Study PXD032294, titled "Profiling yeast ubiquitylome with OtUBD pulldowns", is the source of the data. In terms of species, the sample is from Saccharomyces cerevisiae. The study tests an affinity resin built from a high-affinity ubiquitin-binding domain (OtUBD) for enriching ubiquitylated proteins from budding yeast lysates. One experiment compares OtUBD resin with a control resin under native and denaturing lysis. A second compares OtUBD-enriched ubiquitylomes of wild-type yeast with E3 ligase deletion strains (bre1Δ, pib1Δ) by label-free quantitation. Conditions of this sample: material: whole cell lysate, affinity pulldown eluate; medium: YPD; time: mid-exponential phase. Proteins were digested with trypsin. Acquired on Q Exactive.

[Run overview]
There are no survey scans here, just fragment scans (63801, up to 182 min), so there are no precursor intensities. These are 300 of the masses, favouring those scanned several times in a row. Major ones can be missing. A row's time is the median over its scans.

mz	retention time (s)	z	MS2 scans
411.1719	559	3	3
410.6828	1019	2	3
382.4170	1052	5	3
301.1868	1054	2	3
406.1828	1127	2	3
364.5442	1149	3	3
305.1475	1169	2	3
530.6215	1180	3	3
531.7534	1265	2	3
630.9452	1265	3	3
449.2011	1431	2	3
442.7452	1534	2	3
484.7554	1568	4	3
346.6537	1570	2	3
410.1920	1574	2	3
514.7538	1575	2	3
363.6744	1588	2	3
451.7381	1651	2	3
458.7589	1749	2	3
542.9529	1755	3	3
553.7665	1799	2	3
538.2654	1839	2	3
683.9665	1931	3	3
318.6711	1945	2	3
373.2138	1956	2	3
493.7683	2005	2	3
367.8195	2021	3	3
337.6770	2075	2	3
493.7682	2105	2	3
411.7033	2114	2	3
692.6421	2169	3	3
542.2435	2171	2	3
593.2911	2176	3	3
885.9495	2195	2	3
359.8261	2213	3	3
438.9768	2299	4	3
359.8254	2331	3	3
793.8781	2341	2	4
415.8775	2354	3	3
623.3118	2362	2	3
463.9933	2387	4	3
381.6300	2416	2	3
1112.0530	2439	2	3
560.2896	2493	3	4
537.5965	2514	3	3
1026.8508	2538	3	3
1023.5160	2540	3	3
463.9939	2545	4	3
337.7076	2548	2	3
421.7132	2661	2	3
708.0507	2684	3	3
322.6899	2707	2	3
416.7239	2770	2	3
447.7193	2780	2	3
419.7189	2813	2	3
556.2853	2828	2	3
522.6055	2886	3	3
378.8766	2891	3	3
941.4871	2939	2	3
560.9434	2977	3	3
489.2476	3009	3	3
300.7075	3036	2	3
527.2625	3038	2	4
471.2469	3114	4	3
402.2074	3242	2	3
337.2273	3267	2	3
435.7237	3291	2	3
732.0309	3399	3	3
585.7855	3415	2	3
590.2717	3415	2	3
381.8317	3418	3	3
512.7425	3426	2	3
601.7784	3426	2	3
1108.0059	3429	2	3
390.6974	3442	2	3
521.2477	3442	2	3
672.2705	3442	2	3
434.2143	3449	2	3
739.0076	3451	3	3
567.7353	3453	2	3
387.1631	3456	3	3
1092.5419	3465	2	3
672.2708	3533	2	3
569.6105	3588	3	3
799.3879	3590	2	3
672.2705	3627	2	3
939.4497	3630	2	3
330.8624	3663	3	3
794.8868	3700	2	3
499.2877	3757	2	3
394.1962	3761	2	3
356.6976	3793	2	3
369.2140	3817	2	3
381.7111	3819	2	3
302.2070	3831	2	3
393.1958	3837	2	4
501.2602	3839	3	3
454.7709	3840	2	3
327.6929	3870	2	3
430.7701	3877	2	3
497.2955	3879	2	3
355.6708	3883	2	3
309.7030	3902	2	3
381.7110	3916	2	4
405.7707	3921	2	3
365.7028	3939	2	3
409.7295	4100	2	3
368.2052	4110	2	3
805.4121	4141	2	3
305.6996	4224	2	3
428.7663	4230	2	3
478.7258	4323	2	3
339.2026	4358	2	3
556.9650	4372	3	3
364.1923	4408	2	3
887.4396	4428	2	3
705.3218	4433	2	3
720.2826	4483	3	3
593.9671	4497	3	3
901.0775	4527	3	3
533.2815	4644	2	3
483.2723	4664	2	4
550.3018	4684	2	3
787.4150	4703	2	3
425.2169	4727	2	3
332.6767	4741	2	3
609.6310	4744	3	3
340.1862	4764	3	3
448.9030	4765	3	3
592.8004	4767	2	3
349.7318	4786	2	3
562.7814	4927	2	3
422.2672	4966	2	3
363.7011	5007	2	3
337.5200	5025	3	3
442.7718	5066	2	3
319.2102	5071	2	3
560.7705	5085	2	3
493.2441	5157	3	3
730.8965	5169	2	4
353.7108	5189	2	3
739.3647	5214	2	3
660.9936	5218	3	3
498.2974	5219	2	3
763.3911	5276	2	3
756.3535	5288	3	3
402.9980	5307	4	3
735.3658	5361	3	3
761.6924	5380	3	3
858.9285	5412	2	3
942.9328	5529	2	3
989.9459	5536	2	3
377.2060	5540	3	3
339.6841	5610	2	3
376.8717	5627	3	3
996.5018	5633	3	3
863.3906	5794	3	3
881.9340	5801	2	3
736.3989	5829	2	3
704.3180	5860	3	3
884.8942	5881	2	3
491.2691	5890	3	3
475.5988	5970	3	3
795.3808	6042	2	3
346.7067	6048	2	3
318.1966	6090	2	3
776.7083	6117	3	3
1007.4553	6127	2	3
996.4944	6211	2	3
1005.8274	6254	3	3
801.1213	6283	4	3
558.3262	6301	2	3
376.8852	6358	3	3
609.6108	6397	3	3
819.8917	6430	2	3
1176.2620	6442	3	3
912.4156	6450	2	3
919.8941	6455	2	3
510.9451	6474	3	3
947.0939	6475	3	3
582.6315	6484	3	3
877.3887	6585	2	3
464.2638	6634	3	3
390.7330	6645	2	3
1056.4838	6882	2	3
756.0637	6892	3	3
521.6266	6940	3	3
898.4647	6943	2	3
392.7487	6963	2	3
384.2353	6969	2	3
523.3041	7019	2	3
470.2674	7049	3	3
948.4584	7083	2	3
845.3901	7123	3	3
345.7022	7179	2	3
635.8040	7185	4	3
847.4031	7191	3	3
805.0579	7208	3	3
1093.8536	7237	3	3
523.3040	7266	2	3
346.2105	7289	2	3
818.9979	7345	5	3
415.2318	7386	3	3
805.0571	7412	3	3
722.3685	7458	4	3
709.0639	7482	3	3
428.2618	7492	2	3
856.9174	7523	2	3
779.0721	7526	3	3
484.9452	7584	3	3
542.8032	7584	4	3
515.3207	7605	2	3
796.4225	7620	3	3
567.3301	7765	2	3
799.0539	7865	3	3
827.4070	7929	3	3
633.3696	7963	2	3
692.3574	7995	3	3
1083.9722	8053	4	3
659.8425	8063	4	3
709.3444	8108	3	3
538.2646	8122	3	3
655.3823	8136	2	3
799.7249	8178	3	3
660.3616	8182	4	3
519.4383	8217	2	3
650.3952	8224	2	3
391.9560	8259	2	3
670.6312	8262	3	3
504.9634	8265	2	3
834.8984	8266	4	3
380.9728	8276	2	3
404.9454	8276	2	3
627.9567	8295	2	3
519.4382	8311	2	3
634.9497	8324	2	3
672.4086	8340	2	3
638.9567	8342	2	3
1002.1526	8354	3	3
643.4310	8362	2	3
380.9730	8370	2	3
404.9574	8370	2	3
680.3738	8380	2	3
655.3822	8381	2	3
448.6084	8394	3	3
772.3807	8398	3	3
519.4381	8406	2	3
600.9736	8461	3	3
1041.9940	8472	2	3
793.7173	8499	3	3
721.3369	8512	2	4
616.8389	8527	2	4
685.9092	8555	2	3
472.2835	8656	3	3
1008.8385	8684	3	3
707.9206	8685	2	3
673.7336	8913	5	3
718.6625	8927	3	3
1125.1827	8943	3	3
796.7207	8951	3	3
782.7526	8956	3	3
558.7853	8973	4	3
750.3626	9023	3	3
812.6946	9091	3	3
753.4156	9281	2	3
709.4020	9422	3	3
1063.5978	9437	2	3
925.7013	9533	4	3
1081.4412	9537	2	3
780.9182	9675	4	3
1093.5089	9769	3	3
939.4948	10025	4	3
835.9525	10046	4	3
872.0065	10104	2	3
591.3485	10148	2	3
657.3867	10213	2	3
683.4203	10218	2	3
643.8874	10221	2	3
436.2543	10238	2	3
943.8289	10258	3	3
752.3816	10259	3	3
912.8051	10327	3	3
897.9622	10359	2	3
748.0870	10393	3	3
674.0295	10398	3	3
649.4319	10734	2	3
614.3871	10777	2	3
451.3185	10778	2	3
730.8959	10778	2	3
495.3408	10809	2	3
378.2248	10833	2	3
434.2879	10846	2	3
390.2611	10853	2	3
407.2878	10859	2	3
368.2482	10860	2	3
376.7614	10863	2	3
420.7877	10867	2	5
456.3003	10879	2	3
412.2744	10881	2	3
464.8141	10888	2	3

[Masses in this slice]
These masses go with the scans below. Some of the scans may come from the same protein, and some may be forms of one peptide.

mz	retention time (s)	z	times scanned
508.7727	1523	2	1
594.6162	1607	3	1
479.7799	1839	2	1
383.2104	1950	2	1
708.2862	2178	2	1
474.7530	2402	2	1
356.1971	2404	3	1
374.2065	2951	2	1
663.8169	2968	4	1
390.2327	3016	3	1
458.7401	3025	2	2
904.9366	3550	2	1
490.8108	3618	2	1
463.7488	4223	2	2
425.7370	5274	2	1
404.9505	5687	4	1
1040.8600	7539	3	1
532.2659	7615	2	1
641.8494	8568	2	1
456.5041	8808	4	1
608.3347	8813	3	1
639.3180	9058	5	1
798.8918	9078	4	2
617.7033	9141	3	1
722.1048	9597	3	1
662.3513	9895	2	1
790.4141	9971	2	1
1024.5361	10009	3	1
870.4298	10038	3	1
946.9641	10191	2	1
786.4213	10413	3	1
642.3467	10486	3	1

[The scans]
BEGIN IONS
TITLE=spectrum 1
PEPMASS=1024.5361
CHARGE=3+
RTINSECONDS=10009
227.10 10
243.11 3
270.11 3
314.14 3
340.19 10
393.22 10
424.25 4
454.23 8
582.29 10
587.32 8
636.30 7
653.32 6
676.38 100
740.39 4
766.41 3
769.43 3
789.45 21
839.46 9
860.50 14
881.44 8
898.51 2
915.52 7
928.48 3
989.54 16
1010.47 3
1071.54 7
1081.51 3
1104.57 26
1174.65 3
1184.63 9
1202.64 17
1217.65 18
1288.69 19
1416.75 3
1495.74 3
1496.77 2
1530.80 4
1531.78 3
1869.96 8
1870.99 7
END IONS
Fragment ions: 393.22 y3+ +FAR; 676.38 y6+ +PSV; 789.45 y7+ +L; 860.50 y8+ +A; 989.54 y9+ +E; 1104.57 y10+ +D; 1217.65 y11+ +L; 1288.69 y12+ +A; 1416.75 y13+ +Q; 1530.80 y14+ +N; 1869.96 y17+ +PEL; 740.39 b7+; 839.46 b8+ +V; 1202.64 b11+ +YSI; 270.11 b3-H2O+; 1071.54 b10-H2O+; 1184.63 b11-H2O+; 1174.65 a11+; 227.10 internal PE; 243.11 internal NQ; 314.14 internal NQA; 340.19 internal IPE; 424.25 internal PINV; 454.23 internal PELN; 582.29 internal PELNQ; 587.32 internal PINVY; 653.32 internal PELNQA
Best match: (ac)-SSAKPINVYSIPELNQALDEALPSVFAR
Confidence: 0.90
Alternatives: none
Source protein: Signal peptidase complex subunit 2 (SPC2, Q04969)

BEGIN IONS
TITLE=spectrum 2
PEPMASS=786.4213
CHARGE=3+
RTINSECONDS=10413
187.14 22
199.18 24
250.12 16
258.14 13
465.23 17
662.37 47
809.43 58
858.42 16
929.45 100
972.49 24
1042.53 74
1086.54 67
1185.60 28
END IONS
Fragment ions: -
Best match: no reliable match

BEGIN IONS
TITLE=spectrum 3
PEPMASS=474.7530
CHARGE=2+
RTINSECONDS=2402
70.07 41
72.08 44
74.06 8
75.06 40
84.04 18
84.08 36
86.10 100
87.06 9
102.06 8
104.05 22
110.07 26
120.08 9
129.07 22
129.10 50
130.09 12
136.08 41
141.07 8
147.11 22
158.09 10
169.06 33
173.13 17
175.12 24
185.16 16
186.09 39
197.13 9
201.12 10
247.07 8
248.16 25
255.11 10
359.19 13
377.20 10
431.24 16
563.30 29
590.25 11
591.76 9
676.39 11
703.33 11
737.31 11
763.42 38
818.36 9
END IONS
Fragment ions: 147.11 y1+ +K; 248.16 y2+ +T; 377.20 y3+ +E; 563.30 y5+ +SV; 676.39 y6+ +L; 763.42 y7+ +S; 186.09 b2+ +GQ; 129.10 y1-H2O+; 130.09 y1-NH3+; 359.19 y3-H2O+; 169.06 b2-NH3+; 255.11 b3-H2O+; 158.09 a2+; 173.13 internal SL-CO; 201.12 internal SL; 72.08 immonium V; 74.06 immonium T; 84.04 immonium E-H2O; 84.08 immonium K-NH3; 86.10 immonium L/I; 102.06 immonium E
Best match: GQSLSVETK
Confidence: 0.99
Alternatives: none
Source protein: RNA polymerase-associated protein CTR9 (CTR9, P89105)

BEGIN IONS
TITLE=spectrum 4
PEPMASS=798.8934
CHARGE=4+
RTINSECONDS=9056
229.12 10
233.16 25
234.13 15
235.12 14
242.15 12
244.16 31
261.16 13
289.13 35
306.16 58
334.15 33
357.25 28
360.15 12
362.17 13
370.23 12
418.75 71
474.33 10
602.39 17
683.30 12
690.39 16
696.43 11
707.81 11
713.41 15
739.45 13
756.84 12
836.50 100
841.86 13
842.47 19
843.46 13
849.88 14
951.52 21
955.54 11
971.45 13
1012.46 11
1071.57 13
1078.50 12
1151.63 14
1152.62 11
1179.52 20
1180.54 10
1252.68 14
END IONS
Fragment ions: 474.33 y4+; 602.39 y5+ +Q; 739.45 y6+ +H; 370.23 y6++; 836.50 y7+ +P; 418.75 y7++; 951.52 y8+ +D; 1151.63 y10+ +SL; 1252.68 y11+ +T; 334.15 b2+ +WF; 756.84 b12++; 849.88 b14++ +AD; 1012.46 b17-H2O++; 306.16 a2+; 229.12 internal DL; 235.12 internal PH; 690.39 internal PHQTLL
Best match: WFLSERPPNC(mmts)HVADLETSLDPHQTLLK
Confidence: 0.90
Alternatives: none
Source protein: Inositol phosphorylceramide synthase catalytic subunit AUR1 (AUR1, P36107)
Probable second peptide in the scan: LFNTEKEESPFDLEDIQLPK [z=3] - 244.16 y2+; 261.16 b2+; 357.25 y3+; 713.41 y6+; 955.54 y8+; 1078.50 b9+

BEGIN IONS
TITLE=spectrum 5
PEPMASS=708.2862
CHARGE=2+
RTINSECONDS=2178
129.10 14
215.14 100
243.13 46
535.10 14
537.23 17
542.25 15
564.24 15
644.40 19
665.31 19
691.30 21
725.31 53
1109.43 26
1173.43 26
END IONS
Fragment ions: 537.23 y4+; 725.31 y6+ +ST; 1173.43 y10+; 243.13 b2+ +IE; 129.10 y1-H2O+; 215.14 a2+
Best match: IEDSDMSTEM(ox)NK
Confidence: 0.80
Alternatives: IEDSDM(ox)STEMNK 0.10
Positional isomers that this scan does not fully resolve.
Source protein: RNA polymerase-associated protein CTR9 (CTR9, P89105)

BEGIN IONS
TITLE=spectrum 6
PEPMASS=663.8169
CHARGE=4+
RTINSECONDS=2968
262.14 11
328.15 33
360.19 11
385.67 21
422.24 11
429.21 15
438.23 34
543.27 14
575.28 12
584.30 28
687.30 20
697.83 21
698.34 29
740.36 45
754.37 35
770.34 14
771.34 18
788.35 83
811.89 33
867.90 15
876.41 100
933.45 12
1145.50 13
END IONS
Fragment ions: 360.19 y3+ +ANR; 697.83 y12++; 754.37 y13++ +I; 811.89 y14++ +D; 876.41 y15++ +E; 429.21 b4+; 687.30 b7+ +GSN; 788.35 b8+ +T; 1145.50 b11+ +IED; 575.28 y10-NH3++; 867.90 y15-NH3++; 770.34 b8-H2O+; 385.67 b8-H2O++
Best match: KGQN(deam)GSNTIEDINNNRNPTSHANR
Confidence: 0.75
Alternatives: KGQNGSN(deam)TIEDINNNRNPTSHANR 0.10
Positional isomers that this scan does not fully resolve.
Source protein: Tyrosine-protein phosphatase CDC14 (CDC14, Q00684)

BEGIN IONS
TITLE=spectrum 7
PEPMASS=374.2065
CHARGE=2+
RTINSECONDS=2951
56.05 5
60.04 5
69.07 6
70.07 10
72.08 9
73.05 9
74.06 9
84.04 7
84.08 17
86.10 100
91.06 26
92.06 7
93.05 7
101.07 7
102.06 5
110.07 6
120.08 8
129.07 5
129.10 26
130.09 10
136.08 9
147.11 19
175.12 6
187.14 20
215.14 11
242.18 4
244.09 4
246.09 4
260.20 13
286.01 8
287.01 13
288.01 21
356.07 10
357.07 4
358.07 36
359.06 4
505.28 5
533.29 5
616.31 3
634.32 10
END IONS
Fragment ions: 147.11 y1+ +K; 260.20 y2+ +L; 129.07 b2+ +AG; 129.10 y1-H2O+; 130.09 y1-NH3+; 242.18 y2-H2O+; 101.07 a2+; 72.08 immonium V; 84.04 immonium E-H2O; 84.08 immonium K-NH3; 86.10 immonium L/I; 102.06 immonium E
Best match: AGEMVLK
Confidence: 0.95
Alternatives: none
Source protein: Protein SCP160 (SCP160, P06105)

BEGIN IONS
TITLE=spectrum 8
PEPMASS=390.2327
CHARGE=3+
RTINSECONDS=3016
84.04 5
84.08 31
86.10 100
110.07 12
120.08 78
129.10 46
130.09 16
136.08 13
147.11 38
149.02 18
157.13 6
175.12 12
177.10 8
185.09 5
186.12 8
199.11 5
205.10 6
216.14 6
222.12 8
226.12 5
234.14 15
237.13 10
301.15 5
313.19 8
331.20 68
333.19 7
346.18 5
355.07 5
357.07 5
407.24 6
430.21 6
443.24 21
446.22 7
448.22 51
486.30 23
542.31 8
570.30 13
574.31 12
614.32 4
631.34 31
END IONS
Fragment ions: 147.11 y1+ +K; 486.30 y4+ +PNK; 237.13 b2+ +VH; 407.24 b4+ +IG; 570.30 b5+ +Y; 129.10 y1-H2O+; 130.09 y1-NH3+; 333.19 b6-H2O++; 542.31 a5+; 84.08 immonium K-NH3; 86.10 immonium L/I; 110.07 immonium H; 136.08 immonium Y
Best match: VHIGYIPNKK
Confidence: 0.99
Alternatives: none
Source protein: GTP cyclohydrolase 1 (FOL2, P51601)

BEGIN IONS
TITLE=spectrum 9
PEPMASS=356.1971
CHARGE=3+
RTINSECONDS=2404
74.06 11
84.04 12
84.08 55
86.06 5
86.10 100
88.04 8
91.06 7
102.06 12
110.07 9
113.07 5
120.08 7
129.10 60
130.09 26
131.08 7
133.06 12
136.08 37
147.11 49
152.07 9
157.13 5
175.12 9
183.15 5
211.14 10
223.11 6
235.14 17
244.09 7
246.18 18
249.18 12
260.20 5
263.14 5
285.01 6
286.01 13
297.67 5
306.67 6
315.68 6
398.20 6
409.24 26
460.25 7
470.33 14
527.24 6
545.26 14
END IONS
Fragment ions: 147.11 y1+ +K; 74.06 y1++; 246.18 y2+ +V; 409.24 y3+ +Y; 545.26 b5+; 129.10 y1-H2O+; 130.09 y1-NH3+; 398.20 b4-H2O+; 527.24 b5-H2O+; 131.08 a2+; 235.14 internal YV-CO; 263.14 internal YV; 84.04 immonium E-H2O; 84.08 immonium K-NH3; 86.10 immonium L/I; 102.06 immonium E; 136.08 immonium Y
Best match: GTKEEIYVK
Confidence: 0.99
Alternatives: none
Source protein: Signal peptidase complex subunit 2 (SPC2, Q04969)

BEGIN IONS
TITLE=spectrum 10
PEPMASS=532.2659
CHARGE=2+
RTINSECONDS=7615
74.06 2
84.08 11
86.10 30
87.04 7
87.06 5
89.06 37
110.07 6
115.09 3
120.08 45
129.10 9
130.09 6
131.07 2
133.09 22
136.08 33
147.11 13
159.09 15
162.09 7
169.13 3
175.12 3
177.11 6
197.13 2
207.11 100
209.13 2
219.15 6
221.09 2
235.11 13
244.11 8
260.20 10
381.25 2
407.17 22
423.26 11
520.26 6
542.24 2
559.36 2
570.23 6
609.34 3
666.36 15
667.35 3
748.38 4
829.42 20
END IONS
Fragment ions: 147.11 y1+ +K; 260.20 y2+ +L; 423.26 y3+ +Y; 609.34 y4+ +W; 666.36 y5+ +G; 829.42 y6+ +Y; 235.11 b2+ +SF; 129.10 y1-H2O+; 130.09 y1-NH3+; 207.11 a2+; 221.09 internal YG; 244.11 internal GW; 407.17 internal YGW; 570.23 internal YGWY; 84.08 immonium K-NH3; 86.10 immonium L/I; 120.08 immonium F; 136.08 immonium Y; 159.09 immonium W
Best match: SFYGWYLK
Confidence: 0.99
Alternatives: none
Source protein: RNA polymerase-associated protein CTR9 (CTR9, P89105)

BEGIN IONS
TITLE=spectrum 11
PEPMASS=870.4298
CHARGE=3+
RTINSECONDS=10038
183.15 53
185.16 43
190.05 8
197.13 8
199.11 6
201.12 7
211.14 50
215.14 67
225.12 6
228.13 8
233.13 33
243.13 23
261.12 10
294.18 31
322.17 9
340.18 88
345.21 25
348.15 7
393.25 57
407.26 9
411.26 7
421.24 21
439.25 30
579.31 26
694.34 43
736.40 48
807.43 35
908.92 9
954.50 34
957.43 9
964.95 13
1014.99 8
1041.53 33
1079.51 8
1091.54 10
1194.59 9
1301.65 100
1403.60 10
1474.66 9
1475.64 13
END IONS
Fragment ions: 407.26 y3+ +FIK; 579.31 y5+ +GD; 694.34 y6+ +N(deam); 807.43 y7+ +I; 954.50 y8+ +F; 1091.54 y9+ +H; 1403.60 y11+ +C(mmts)Y; 1474.66 y12+ +A; 964.95 y16++; 243.13 b2+ +EI; 340.18 b3+ +P; 225.12 b2-H2O+; 322.17 b3-H2O+; 215.14 a2+; 439.25 internal PLEV
Best match: EIPLEVLNNLAC(mmts)YHFIN(deam)GDFIK
Confidence: 0.98
Alternatives: none
Source protein: RNA polymerase-associated protein CTR9 (CTR9, P89105)

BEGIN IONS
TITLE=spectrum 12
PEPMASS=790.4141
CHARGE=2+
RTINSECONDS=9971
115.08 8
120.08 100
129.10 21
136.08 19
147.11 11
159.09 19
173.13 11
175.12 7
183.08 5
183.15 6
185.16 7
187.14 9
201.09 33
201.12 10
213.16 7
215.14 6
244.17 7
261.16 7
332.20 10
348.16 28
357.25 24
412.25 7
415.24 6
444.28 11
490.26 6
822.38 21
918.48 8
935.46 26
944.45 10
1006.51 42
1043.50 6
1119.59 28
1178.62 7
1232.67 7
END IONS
Fragment ions: 147.11 y1+ +K; 357.25 y3+ +PL; 444.28 y4+ +S; 822.38 y7+ +C(mmts)QT; 935.46 y8+ +L; 1006.51 y9+ +A; 1119.59 y10+ +L; 1232.67 y11+ +L; 201.09 b2+ +EA; 348.16 b3+ +F; 129.10 y1-H2O+; 183.08 b2-H2O+; 261.16 internal FL; 332.20 internal AFL; 120.08 immonium F
Best match: EAFLLALC(mmts)QTSPLK
Confidence: 0.99
Alternatives: none
Source protein: Meiotic sister-chromatid recombination protein 6, mitochondrial (MSC6, Q08818)

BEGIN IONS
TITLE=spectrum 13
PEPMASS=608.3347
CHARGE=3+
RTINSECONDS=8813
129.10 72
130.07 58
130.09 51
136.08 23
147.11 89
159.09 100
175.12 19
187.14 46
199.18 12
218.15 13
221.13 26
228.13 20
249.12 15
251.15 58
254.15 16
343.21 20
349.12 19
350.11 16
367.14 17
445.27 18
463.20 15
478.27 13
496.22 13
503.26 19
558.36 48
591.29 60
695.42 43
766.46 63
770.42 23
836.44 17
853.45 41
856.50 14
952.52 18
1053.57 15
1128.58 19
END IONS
Fragment ions: 147.11 y1+ +K; 218.15 y2+ +A; 445.27 y4+ +NL; 558.36 y5+ +L; 695.42 y6+ +H; 766.46 y7+ +A; 1053.57 y9+ +TW; 770.42 b7+; 1128.58 b10+ +TWA; 129.10 y1-H2O+; 130.09 y1-NH3+; 254.15 b3-H2O+; 853.45 b8-H2O+; 221.13 internal TF-CO; 228.13 internal LN; 249.12 internal TF; 251.15 internal LH; 159.09 immonium W
Best match: ASLHTFLTWAHLNLAK
Confidence: 0.99
Alternatives: none
Source protein: RNA polymerase-associated protein CTR9 (CTR9, P89105)

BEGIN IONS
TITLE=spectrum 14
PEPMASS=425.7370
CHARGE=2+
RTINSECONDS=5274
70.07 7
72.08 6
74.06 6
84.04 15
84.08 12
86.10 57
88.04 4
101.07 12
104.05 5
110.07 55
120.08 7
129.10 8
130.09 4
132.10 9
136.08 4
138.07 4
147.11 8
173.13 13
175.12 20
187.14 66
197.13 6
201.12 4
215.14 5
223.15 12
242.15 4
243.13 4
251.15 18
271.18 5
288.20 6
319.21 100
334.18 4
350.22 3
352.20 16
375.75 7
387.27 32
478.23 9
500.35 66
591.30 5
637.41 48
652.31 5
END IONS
Fragment ions: 132.10 y1+ +I; 478.23 b4+; 591.30 b5+ +L; 242.15 y2-H2O+; 243.13 y2-NH3+; 84.04 immonium Q-NH3; 84.08 immonium K-NH3; 86.10 immonium L/I; 88.04 immonium D; 101.07 immonium Q; 136.08 immonium Y
Best match: KAYDLQI
Confidence: 0.90
Alternatives: none
Source protein: Protein-lysine N-methyltransferase EFM1 (EFM1, P38732)

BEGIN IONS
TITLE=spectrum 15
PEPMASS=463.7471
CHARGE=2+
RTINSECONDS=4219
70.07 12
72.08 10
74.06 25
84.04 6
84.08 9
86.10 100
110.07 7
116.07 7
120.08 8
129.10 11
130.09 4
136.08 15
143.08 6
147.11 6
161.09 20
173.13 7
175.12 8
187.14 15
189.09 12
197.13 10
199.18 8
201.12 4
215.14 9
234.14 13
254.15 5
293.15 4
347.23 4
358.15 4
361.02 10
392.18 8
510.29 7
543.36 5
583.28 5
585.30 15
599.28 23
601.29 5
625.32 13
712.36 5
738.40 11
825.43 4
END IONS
Fragment ions: 147.11 y1+ +K; 234.14 y2+ +S; 347.23 y3+ +L; 510.29 y4+ +Y; 625.32 y5+ +D; 738.40 y6+ +L; 825.43 y7+ +S; 189.09 b2+ +TS; 129.10 y1-H2O+; 130.09 y1-NH3+; 74.06 a1+; 161.09 a2+; 173.13 internal SL-CO; 201.12 internal SL; 392.18 internal LDY; 84.08 immonium K-NH3; 86.10 immonium L/I; 136.08 immonium Y
Best match: TSLDYLSK
Confidence: 0.99
Alternatives: none
Source protein: RNA polymerase-associated protein CTR9 (CTR9, P89105)

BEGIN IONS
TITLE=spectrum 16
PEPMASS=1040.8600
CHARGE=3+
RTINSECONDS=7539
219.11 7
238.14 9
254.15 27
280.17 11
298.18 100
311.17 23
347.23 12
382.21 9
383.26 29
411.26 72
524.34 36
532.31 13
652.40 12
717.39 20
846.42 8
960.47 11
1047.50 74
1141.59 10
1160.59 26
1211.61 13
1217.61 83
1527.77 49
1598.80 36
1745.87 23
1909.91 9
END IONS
Fragment ions: -
Best match: no reliable match

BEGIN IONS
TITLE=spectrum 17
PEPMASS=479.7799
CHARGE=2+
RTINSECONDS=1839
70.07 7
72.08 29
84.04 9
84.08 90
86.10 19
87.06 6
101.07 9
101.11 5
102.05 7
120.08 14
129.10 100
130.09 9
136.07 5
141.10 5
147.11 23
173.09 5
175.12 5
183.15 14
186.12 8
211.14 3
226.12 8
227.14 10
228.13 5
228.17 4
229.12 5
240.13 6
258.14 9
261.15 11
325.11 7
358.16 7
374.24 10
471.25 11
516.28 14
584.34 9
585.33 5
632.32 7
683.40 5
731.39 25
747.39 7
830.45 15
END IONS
Fragment ions: 147.11 y1+ +K; 261.15 y2+ +N; 374.24 y3+ +I; 632.32 y5+ +EE; 731.39 y6+ +V; 830.45 y7+ +V; 228.17 b2+ +KV; 585.33 b5+ +VEE; 129.10 y1-H2O+; 130.09 y1-NH3+; 211.14 b2-NH3+; 101.11 a1+; 358.16 internal VEE; 72.08 immonium V; 84.04 immonium E-H2O; 84.08 immonium K-NH3; 86.10 immonium L/I; 87.06 immonium N; 102.05 immonium E
Best match: KVVEEINK
Confidence: 0.99
Alternatives: none
Source protein: Protein SCP160 (SCP160, P06105)

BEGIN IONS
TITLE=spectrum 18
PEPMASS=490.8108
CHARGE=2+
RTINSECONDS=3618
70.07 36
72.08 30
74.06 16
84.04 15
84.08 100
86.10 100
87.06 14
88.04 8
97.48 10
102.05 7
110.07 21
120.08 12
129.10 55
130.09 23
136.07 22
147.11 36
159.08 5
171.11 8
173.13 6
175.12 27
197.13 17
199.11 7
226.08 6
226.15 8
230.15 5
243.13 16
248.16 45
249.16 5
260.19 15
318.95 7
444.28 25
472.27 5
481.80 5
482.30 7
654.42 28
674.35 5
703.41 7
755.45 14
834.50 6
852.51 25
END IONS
Fragment ions: 147.11 y1+ +K; 260.19 y2+ +L; 444.28 y4+ +PS; 654.42 y6+ +PL; 755.45 y7+ +T; 852.51 y8+ +P; 226.15 b2+ +KP; 834.50 b8+; 129.10 y1-H2O+; 130.09 y1-NH3+; 703.41 b7-H2O+; 481.80 precursor-H2O++; 482.30 precursor-NH3++; 171.11 internal PT-CO; 199.11 internal PT; 70.07 immonium P; 74.06 immonium T; 84.08 immonium K-NH3; 86.10 immonium L/I
Best match: KPTPLPSLK
Confidence: 0.99
Alternatives: none
Source protein: Protein SCP160 (SCP160, P06105)

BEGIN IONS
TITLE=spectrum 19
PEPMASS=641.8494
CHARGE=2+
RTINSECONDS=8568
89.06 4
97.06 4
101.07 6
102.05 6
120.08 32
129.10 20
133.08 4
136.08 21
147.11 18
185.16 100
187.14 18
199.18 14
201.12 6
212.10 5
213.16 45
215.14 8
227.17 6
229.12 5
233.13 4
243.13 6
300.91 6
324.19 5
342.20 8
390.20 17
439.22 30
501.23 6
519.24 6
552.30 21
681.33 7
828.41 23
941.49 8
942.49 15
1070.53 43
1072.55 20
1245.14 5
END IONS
Fragment ions: 147.11 y1+ +K; 439.22 y3+ +YE; 552.30 y4+ +I; 681.33 y5+ +E; 828.41 y6+ +F; 941.49 y7+ +L; 1070.53 y8+ +E; 213.16 b2+ +LV; 342.20 b3+ +E; 129.10 y1-H2O+; 324.19 b3-H2O+; 185.16 a2+; 201.12 internal VE-CO; 215.14 internal EL-CO; 229.12 internal VE; 243.13 internal EL; 390.20 internal ELF; 519.24 internal ELFE; 102.05 immonium E; 120.08 immonium F; 136.08 immonium Y
Best match: LVELFEIYEK
Confidence: 0.99
Alternatives: none
Source protein: Conserved oligomeric Golgi complex subunit 6 (COG6, P53959)

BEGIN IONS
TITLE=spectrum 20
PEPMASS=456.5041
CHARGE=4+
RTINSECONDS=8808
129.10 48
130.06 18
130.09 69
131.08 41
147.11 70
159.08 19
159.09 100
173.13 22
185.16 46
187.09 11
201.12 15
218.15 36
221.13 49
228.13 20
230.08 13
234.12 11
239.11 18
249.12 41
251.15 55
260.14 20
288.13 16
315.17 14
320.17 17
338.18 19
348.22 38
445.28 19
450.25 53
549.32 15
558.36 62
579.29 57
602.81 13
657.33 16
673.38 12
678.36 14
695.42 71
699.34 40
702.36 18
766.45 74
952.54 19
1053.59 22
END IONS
The same neutral mass as scan 13, at another charge and at about the same time. Shared peaks include scan 13's y1+, y2+, y4+, y5+, y6+, y7+ and y9+.
Fragment ions: 147.11 y1+ +K; 218.15 y2+ +A; 445.28 y4+ +NL; 558.36 y5+ +L; 695.42 y6+ +H; 348.22 y6++; 766.45 y7+ +A; 952.54 y8+ +W; 1053.59 y9+ +T; 159.08 b2+ +AS; 657.33 b6+; 129.10 y1-H2O+; 130.09 y1-NH3+; 201.12 y2-NH3+; 131.08 a2+; 221.13 internal TF-CO; 228.13 internal LN; 239.11 internal HT; 249.12 internal TF; 251.15 internal LH; 260.14 internal TW-CO; 288.13 internal TW; 320.17 internal SLH-H2O; 338.18 internal SLH; 159.09 immonium W
Best match: ASLHTFLTWAHLNLAK
Confidence: 0.99
Alternatives: none
Source protein: RNA polymerase-associated protein CTR9 (CTR9, P89105)

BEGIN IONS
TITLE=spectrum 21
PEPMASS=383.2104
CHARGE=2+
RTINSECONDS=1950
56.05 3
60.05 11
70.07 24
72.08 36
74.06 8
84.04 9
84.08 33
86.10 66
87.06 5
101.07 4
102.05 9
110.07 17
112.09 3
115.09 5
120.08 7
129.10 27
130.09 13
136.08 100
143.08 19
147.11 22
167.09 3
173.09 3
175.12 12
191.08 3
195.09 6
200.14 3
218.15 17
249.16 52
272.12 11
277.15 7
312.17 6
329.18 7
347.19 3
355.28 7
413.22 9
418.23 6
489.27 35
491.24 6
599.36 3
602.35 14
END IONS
Fragment ions: 147.11 y1+ +K; 218.15 y2+ +A; 347.19 y3+ +E; 418.23 y4+ +A; 489.27 y5+ +A; 602.35 y6+ +L; 277.15 b2+ +YL; 129.10 y1-H2O+; 130.09 y1-NH3+; 200.14 y2-H2O+; 329.18 y3-H2O+; 249.16 a2+; 115.09 internal AA-CO; 143.08 internal AA; 272.12 internal AAE; 84.04 immonium E-H2O; 84.08 immonium K-NH3; 86.10 immonium L/I; 102.05 immonium E; 136.08 immonium Y
Best match: YLAAEAK
Confidence: 0.99
Alternatives: none
Source protein: Protein SCP160 (SCP160, P06105)

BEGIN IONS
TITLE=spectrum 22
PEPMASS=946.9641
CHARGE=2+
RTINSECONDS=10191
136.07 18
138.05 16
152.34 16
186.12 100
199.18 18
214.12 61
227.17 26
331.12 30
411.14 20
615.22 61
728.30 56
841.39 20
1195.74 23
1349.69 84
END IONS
Fragment ions: 411.14 y3+ +C(mmts)DK; 615.22 y5+ +GF; 728.30 y6+ +L; 841.39 y7+ +L; 1349.69 y12+; 214.12 b2+ +NV; 186.12 a2+; 199.18 internal LL-CO; 227.17 internal LL; 331.12 internal DNT
Best match: NVDNTPLNALLLGFC(mmts)DK
Confidence: 0.90
Alternatives: none
Source protein: Meiotic sister-chromatid recombination protein 6, mitochondrial (MSC6, Q08818)

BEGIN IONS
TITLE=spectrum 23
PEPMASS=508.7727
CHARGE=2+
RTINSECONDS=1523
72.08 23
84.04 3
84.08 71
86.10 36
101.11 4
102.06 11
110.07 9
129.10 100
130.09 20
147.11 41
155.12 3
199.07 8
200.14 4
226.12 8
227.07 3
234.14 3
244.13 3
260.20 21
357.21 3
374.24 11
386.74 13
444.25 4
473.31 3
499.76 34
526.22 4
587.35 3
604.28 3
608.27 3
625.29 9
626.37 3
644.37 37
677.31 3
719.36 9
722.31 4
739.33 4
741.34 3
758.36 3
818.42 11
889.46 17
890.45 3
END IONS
Fragment ions: 147.11 y1+ +K; 260.20 y2+ +L; 374.24 y3+ +N; 473.31 y4+ +V; 587.35 y5+ +N; 644.37 y6+ +G; 386.74 y7++ +K; 444.25 y8++ +D; 129.10 y1-H2O+; 130.09 y1-NH3+; 357.21 y3-NH3+; 227.07 b2-H2O+; 526.22 b5-H2O+; 625.29 b6-H2O+; 739.33 b7-H2O+; 102.06 a1+; 499.76 precursor-H2O++; 244.13 internal DK; 72.08 immonium V; 84.04 immonium E-H2O; 84.08 immonium K-NH3; 86.10 immonium L/I; 101.11 immonium K
Best match: EDKGNVNLK
Confidence: 0.99
Alternatives: none
Source protein: GTP-binding protein YPT1 (YPT1, P01123)

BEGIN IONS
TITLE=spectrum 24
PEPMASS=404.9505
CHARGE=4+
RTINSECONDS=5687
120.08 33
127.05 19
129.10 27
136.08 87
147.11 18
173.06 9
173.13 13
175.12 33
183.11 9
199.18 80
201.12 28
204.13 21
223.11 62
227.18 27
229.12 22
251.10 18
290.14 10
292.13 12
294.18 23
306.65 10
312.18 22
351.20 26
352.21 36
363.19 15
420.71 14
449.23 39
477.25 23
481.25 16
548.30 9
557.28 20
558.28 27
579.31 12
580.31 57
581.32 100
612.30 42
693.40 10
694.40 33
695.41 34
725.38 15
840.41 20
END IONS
Fragment ions: 175.12 y1+ +R; 312.18 y2+ +H; 449.23 y3+ +H; 612.30 y4+ +Y; 306.65 y4++; 725.38 y5+ +I; 363.19 y5++; 840.41 y6+ +D; 420.71 y6++; 477.25 y7++ +L; 173.06 b2+ +GD; 136.08 immonium Y
Best match: GDYQTVLDIYHHR
Confidence: 0.99
Alternatives: none
Source protein: RNA polymerase-associated protein CTR9 (CTR9, P89105)

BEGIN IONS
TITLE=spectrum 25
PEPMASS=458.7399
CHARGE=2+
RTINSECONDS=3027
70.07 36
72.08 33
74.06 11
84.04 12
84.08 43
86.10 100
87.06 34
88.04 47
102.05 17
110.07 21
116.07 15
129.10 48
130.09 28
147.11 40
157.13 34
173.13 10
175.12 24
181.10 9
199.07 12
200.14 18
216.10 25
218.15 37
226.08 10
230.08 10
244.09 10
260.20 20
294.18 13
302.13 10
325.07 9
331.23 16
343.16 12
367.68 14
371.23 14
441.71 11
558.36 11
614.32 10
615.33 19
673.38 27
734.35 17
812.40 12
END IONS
Fragment ions: 147.11 y1+ +K; 218.15 y2+ +A; 331.23 y3+ +L; 558.36 y5+ +NL; 673.38 y6+ +D; 244.09 b2+ +NE; 129.10 y1-H2O+; 130.09 y1-NH3+; 200.14 y2-H2O+; 226.08 b2-H2O+; 87.06 a1+; 216.10 a2+; 343.16 internal DNL; 84.04 immonium E-H2O; 84.08 immonium K-NH3; 86.10 immonium L/I; 88.04 immonium D; 102.05 immonium E
Best match: NEDNLLAK
Confidence: 0.99
Alternatives: none
Source protein: RNA polymerase-associated protein CTR9 (CTR9, P89105)

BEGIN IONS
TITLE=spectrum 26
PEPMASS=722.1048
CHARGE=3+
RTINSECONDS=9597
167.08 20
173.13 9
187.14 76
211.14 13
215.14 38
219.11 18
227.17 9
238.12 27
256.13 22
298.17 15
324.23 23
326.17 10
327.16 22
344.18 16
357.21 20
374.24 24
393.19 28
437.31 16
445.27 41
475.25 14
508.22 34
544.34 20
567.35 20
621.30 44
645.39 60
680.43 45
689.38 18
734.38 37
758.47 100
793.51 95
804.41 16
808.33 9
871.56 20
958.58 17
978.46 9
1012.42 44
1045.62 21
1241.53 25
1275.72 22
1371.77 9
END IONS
Fragment ions: 374.24 y3+ +NIK; 445.27 y4+ +A; 544.34 y5+ +V; 645.39 y6+ +T; 758.47 y7+ +L; 871.56 y8+ +I; 958.58 y9+ +S; 1045.62 y10+ +S; 1371.77 y14+; 567.35 b5+; 680.43 b6+ +L; 793.51 b7+ +I; 357.21 y3-NH3+; 1275.72 b13-H2O+; 187.14 internal LT-CO; 211.14 internal PI; 215.14 internal LT; 227.17 internal II; 238.12 internal PSA-H2O; 256.13 internal PSA; 298.17 internal IPS; 324.23 internal PII; 326.17 internal DPI; 327.16 internal PSAA; 437.31 internal PIIL
Best match: KDPIILIPSAASSILTVANIK
Confidence: 0.99
Alternatives: none
Source protein: Cell division control protein 73 (CDC73, Q06697)

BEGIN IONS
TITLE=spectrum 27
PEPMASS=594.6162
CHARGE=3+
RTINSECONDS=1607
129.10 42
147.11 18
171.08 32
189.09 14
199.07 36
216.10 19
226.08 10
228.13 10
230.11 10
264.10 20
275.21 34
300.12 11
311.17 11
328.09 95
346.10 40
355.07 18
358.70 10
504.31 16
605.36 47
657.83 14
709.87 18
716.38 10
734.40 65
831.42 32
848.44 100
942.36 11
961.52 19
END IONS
Fragment ions: 147.11 y1+ +K; 275.21 y2+ +K; 504.31 y4+ +TQ; 605.36 y5+ +T; 734.40 y6+ +E; 848.44 y7+ +N; 961.52 y8+ +L; 709.87 y12++; 129.10 y1-H2O+; 716.38 y6-H2O+; 358.70 y6-H2O++; 831.42 y7-NH3+; 657.83 y11-NH3++; 199.07 b2-H2O+; 300.12 b3-CH4SO+; 346.10 b3-H2O+; 189.09 a2+; 216.10 internal SQ; 228.13 internal NL; 230.11 internal TQ
Best match: ESM(ox)SQQNLNETTQKK
Confidence: 0.99
Alternatives: none
Source protein: GTP-binding protein YPT1 (YPT1, P01123)

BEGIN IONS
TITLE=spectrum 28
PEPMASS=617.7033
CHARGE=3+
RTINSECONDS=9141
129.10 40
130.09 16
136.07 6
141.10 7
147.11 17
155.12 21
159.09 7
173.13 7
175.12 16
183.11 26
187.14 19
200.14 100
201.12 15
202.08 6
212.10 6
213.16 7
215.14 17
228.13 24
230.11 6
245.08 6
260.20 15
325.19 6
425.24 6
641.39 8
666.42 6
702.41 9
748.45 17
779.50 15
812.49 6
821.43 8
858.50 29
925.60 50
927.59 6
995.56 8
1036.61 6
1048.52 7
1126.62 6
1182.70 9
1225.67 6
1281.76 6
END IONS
Fragment ions: 147.11 y1+ +K; 260.20 y2+ +L; 187.14 y3++ +L; 925.60 y8+; 1182.70 y10+ +EQ; 1281.76 y11+ +V; 641.39 y11++; 748.45 y13++ +TI; 812.49 y14++ +Q; 228.13 b2+ +NL; 129.10 y1-H2O+; 130.09 y1-NH3+; 200.14 a2+; 212.10 internal QT-H2O; 213.16 internal IV; 215.14 internal TI; 230.11 internal QT; 666.42 internal PIKDVL
Best match: NLQTIVEQPIKDVLLK
Confidence: 0.99
Alternatives: none
Source protein: Conserved oligomeric Golgi complex subunit 6 (COG6, P53959)

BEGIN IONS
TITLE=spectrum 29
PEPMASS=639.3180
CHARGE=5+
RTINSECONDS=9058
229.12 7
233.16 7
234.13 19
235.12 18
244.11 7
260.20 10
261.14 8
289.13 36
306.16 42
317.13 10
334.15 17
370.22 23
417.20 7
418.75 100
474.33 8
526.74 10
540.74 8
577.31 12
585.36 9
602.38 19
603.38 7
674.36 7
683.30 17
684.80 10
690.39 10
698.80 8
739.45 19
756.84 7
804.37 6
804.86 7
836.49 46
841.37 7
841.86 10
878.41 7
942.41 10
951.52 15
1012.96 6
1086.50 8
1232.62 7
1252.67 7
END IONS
The same neutral mass as scan 4, at another charge and at about the same time. Shared peaks include that scan's b12++, y4+, y5+, y6+, y6++, y7+, y7++ and y8+.
Fragment ions: 260.20 y2+ +LK; 474.33 y4+ +TL; 602.38 y5+ +Q; 739.45 y6+ +H; 370.22 y6++; 836.49 y7+ +P; 418.75 y7++; 951.52 y8+ +D; 334.15 b2+ +WF; 756.84 b12++; 585.36 y5-NH3+; 698.80 b11-NH3++; 841.37 b14-NH3++; 306.16 a2+; 229.12 internal DL; 235.12 internal PH; 417.20 internal TSLD; 577.31 internal PHQTL; 690.39 internal PHQTLL
Best match: WFLSERPPNC(mmts)HVADLETSLDPHQTLLK
Confidence: 0.90
Alternatives: none
Source protein: Inositol phosphorylceramide synthase catalytic subunit AUR1 (AUR1, P36107)

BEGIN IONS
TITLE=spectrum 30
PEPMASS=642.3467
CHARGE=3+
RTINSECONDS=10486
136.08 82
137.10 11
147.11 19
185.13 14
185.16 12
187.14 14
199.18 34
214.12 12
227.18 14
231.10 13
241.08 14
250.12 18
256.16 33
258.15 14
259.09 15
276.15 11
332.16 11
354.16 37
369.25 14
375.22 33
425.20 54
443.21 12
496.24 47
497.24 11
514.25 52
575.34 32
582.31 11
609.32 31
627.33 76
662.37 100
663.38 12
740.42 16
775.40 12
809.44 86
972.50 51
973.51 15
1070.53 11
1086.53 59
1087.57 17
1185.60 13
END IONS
Fragment ions: 147.11 y1+ +K; 276.15 y2+ +E; 375.22 y3+ +V; 575.34 y5+ +SI; 662.37 y6+ +S; 809.44 y7+ +F; 972.50 y8+ +Y; 1086.53 y9+ +N; 1185.60 y10+ +V; 259.09 b2+ +EE; 443.21 b4+ +IA; 514.25 b5+ +A; 627.33 b6+ +L; 740.42 b7+ +I; 258.15 y2-H2O+; 241.08 b2-H2O+; 354.16 b3-H2O+; 425.20 b4-H2O+; 496.24 b5-H2O+; 609.32 b6-H2O+; 231.10 a2+; 185.13 internal IA; 199.18 internal LI-CO; 214.12 internal VN; 227.18 internal LI; 256.16 internal IAA; 369.25 internal IAAL; 136.08 immonium Y
Best match: EEIAALIVNYFSSIVEK
Confidence: 0.99
Alternatives: none
Source protein: Small glutamine-rich tetratricopeptide repeat-containing protein 2 (SGT2, Q12118)

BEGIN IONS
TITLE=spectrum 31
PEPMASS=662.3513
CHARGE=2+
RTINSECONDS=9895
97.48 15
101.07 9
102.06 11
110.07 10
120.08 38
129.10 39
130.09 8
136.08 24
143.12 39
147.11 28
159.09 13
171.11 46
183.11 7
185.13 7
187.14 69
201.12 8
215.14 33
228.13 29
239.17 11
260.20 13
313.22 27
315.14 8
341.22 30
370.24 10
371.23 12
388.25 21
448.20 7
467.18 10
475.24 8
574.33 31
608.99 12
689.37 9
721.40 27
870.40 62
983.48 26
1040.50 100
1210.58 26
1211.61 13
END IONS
Fragment ions: 147.11 y1+ +K; 260.20 y2+ +L; 388.25 y3+ +Q; 574.33 y4+ +W; 721.40 y5+ +F; 870.40 y6+ +C(mmts); 983.48 y7+ +L; 1040.50 y8+ +G; 171.11 b2+ +IG; 341.22 b4+ +IG; 129.10 y1-H2O+; 130.09 y1-NH3+; 370.24 y3-H2O+; 371.23 y3-NH3+; 143.12 a2+; 313.22 a4+; 228.13 internal GIG; 315.14 internal WQ; 467.18 internal GLC(mmts)F; 101.07 immonium Q; 120.08 immonium F; 159.09 immonium W
Best match: IGIGLC(mmts)FWQLK
Confidence: 0.99
Alternatives: none
Source protein: RNA polymerase-associated protein CTR9 (CTR9, P89105)

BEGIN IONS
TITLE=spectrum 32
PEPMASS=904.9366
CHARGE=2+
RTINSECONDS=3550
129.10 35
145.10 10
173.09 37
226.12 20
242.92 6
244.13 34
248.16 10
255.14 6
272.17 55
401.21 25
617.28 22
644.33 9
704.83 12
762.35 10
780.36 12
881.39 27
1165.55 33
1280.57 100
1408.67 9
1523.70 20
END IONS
Fragment ions: 1165.55 y9+; 1408.67 y11+ +RS; 704.83 y11++; 401.21 b4+; 644.33 b6+ +RS; 129.10 y1-H2O+
Best match: SALERSLNEQEEFEK
Confidence: 0.30
Alternatives: none
Source protein: RNA polymerase-associated protein CTR9 (CTR9, P89105), if the peptide is right

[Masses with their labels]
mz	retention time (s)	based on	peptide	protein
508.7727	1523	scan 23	EDKGNVNLK	YPT1
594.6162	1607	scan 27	ESM(ox)SQQNLNETTQKK	YPT1
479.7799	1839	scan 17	KVVEEINK	SCP160
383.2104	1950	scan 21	YLAAEAK	SCP160
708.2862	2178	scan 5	IEDSDMSTEM(ox)NK (site uncertain)	CTR9
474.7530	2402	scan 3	GQSLSVETK	CTR9
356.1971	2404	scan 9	GTKEEIYVK	SPC2
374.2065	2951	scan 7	AGEMVLK	SCP160
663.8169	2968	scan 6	KGQN(deam)GSNTIEDINNNRNPTSHANR (site uncertain)	CDC14
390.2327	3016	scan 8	VHIGYIPNKK	FOL2
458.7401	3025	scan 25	NEDNLLAK	CTR9
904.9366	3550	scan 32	SALERSLNEQEEFEK (only a guess)	CTR9, if the peptide is right
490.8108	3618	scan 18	KPTPLPSLK	SCP160
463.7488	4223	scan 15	TSLDYLSK	CTR9
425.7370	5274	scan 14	KAYDLQI	EFM1
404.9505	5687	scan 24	GDYQTVLDIYHHR	CTR9
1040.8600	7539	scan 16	unknown	-
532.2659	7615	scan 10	SFYGWYLK	CTR9
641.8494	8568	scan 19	LVELFEIYEK	COG6
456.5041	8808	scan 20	ASLHTFLTWAHLNLAK	CTR9
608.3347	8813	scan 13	ASLHTFLTWAHLNLAK	CTR9
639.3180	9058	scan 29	WFLSERPPNC(mmts)HVADLETSLDPHQTLLK	AUR1
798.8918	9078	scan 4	WFLSERPPNC(mmts)HVADLETSLDPHQTLLK	AUR1
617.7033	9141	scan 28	NLQTIVEQPIKDVLLK	COG6
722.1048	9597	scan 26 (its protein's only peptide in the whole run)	KDPIILIPSAASSILTVANIK	CDC73 (rests on one peptide)
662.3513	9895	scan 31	IGIGLC(mmts)FWQLK	CTR9
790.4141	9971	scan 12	EAFLLALC(mmts)QTSPLK	MSC6
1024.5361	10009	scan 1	(ac)-SSAKPINVYSIPELNQALDEALPSVFAR	SPC2
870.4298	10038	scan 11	EIPLEVLNNLAC(mmts)YHFIN(deam)GDFIK	CTR9
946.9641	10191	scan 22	NVDNTPLNALLLGFC(mmts)DK	MSC6
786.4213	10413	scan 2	unknown	-
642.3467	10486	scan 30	EEIAALIVNYFSSIVEK	SGT2

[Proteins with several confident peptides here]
- Scans 1 and 9: 2 peptides of Signal peptidase complex subunit 2 (SPC2, Q04969). These scans cover residues 2-29 and 105-113 of its 178 residues.
- Scans 3, 5, 10, 11, 13, 15, 20, 24, 25 and 31: 9 peptides of RNA polymerase-associated protein CTR9 (CTR9, P89105). These scans cover residues 92-116, 222-232, 312-324, 368-375, 480-487, 498-519, 589-600 and 613-620 of its 1077 residues. Scan 32 may belong here too.
- Scans 7, 17, 18 and 21: 4 peptides of Protein SCP160 (SCP160, P06105). These scans cover residues 48-56, 701-707, 924-931 and 1212-1218 of its 1222 residues.
- Scans 12 and 22: 2 peptides of Meiotic sister-chromatid recombination protein 6, mitochondrial (MSC6, Q08818). These scans cover residues 410-423 and 583-599 of its 692 residues.
- Scans 19 and 28: 2 peptides of Conserved oligomeric Golgi complex subunit 6 (COG6, P53959). These scans cover residues 593-602 and 621-636 of its 839 residues.
- Scans 23 and 27: 2 peptides of GTP-binding protein YPT1 (YPT1, P01123). These scans cover residues 171-194 of its 206 residues.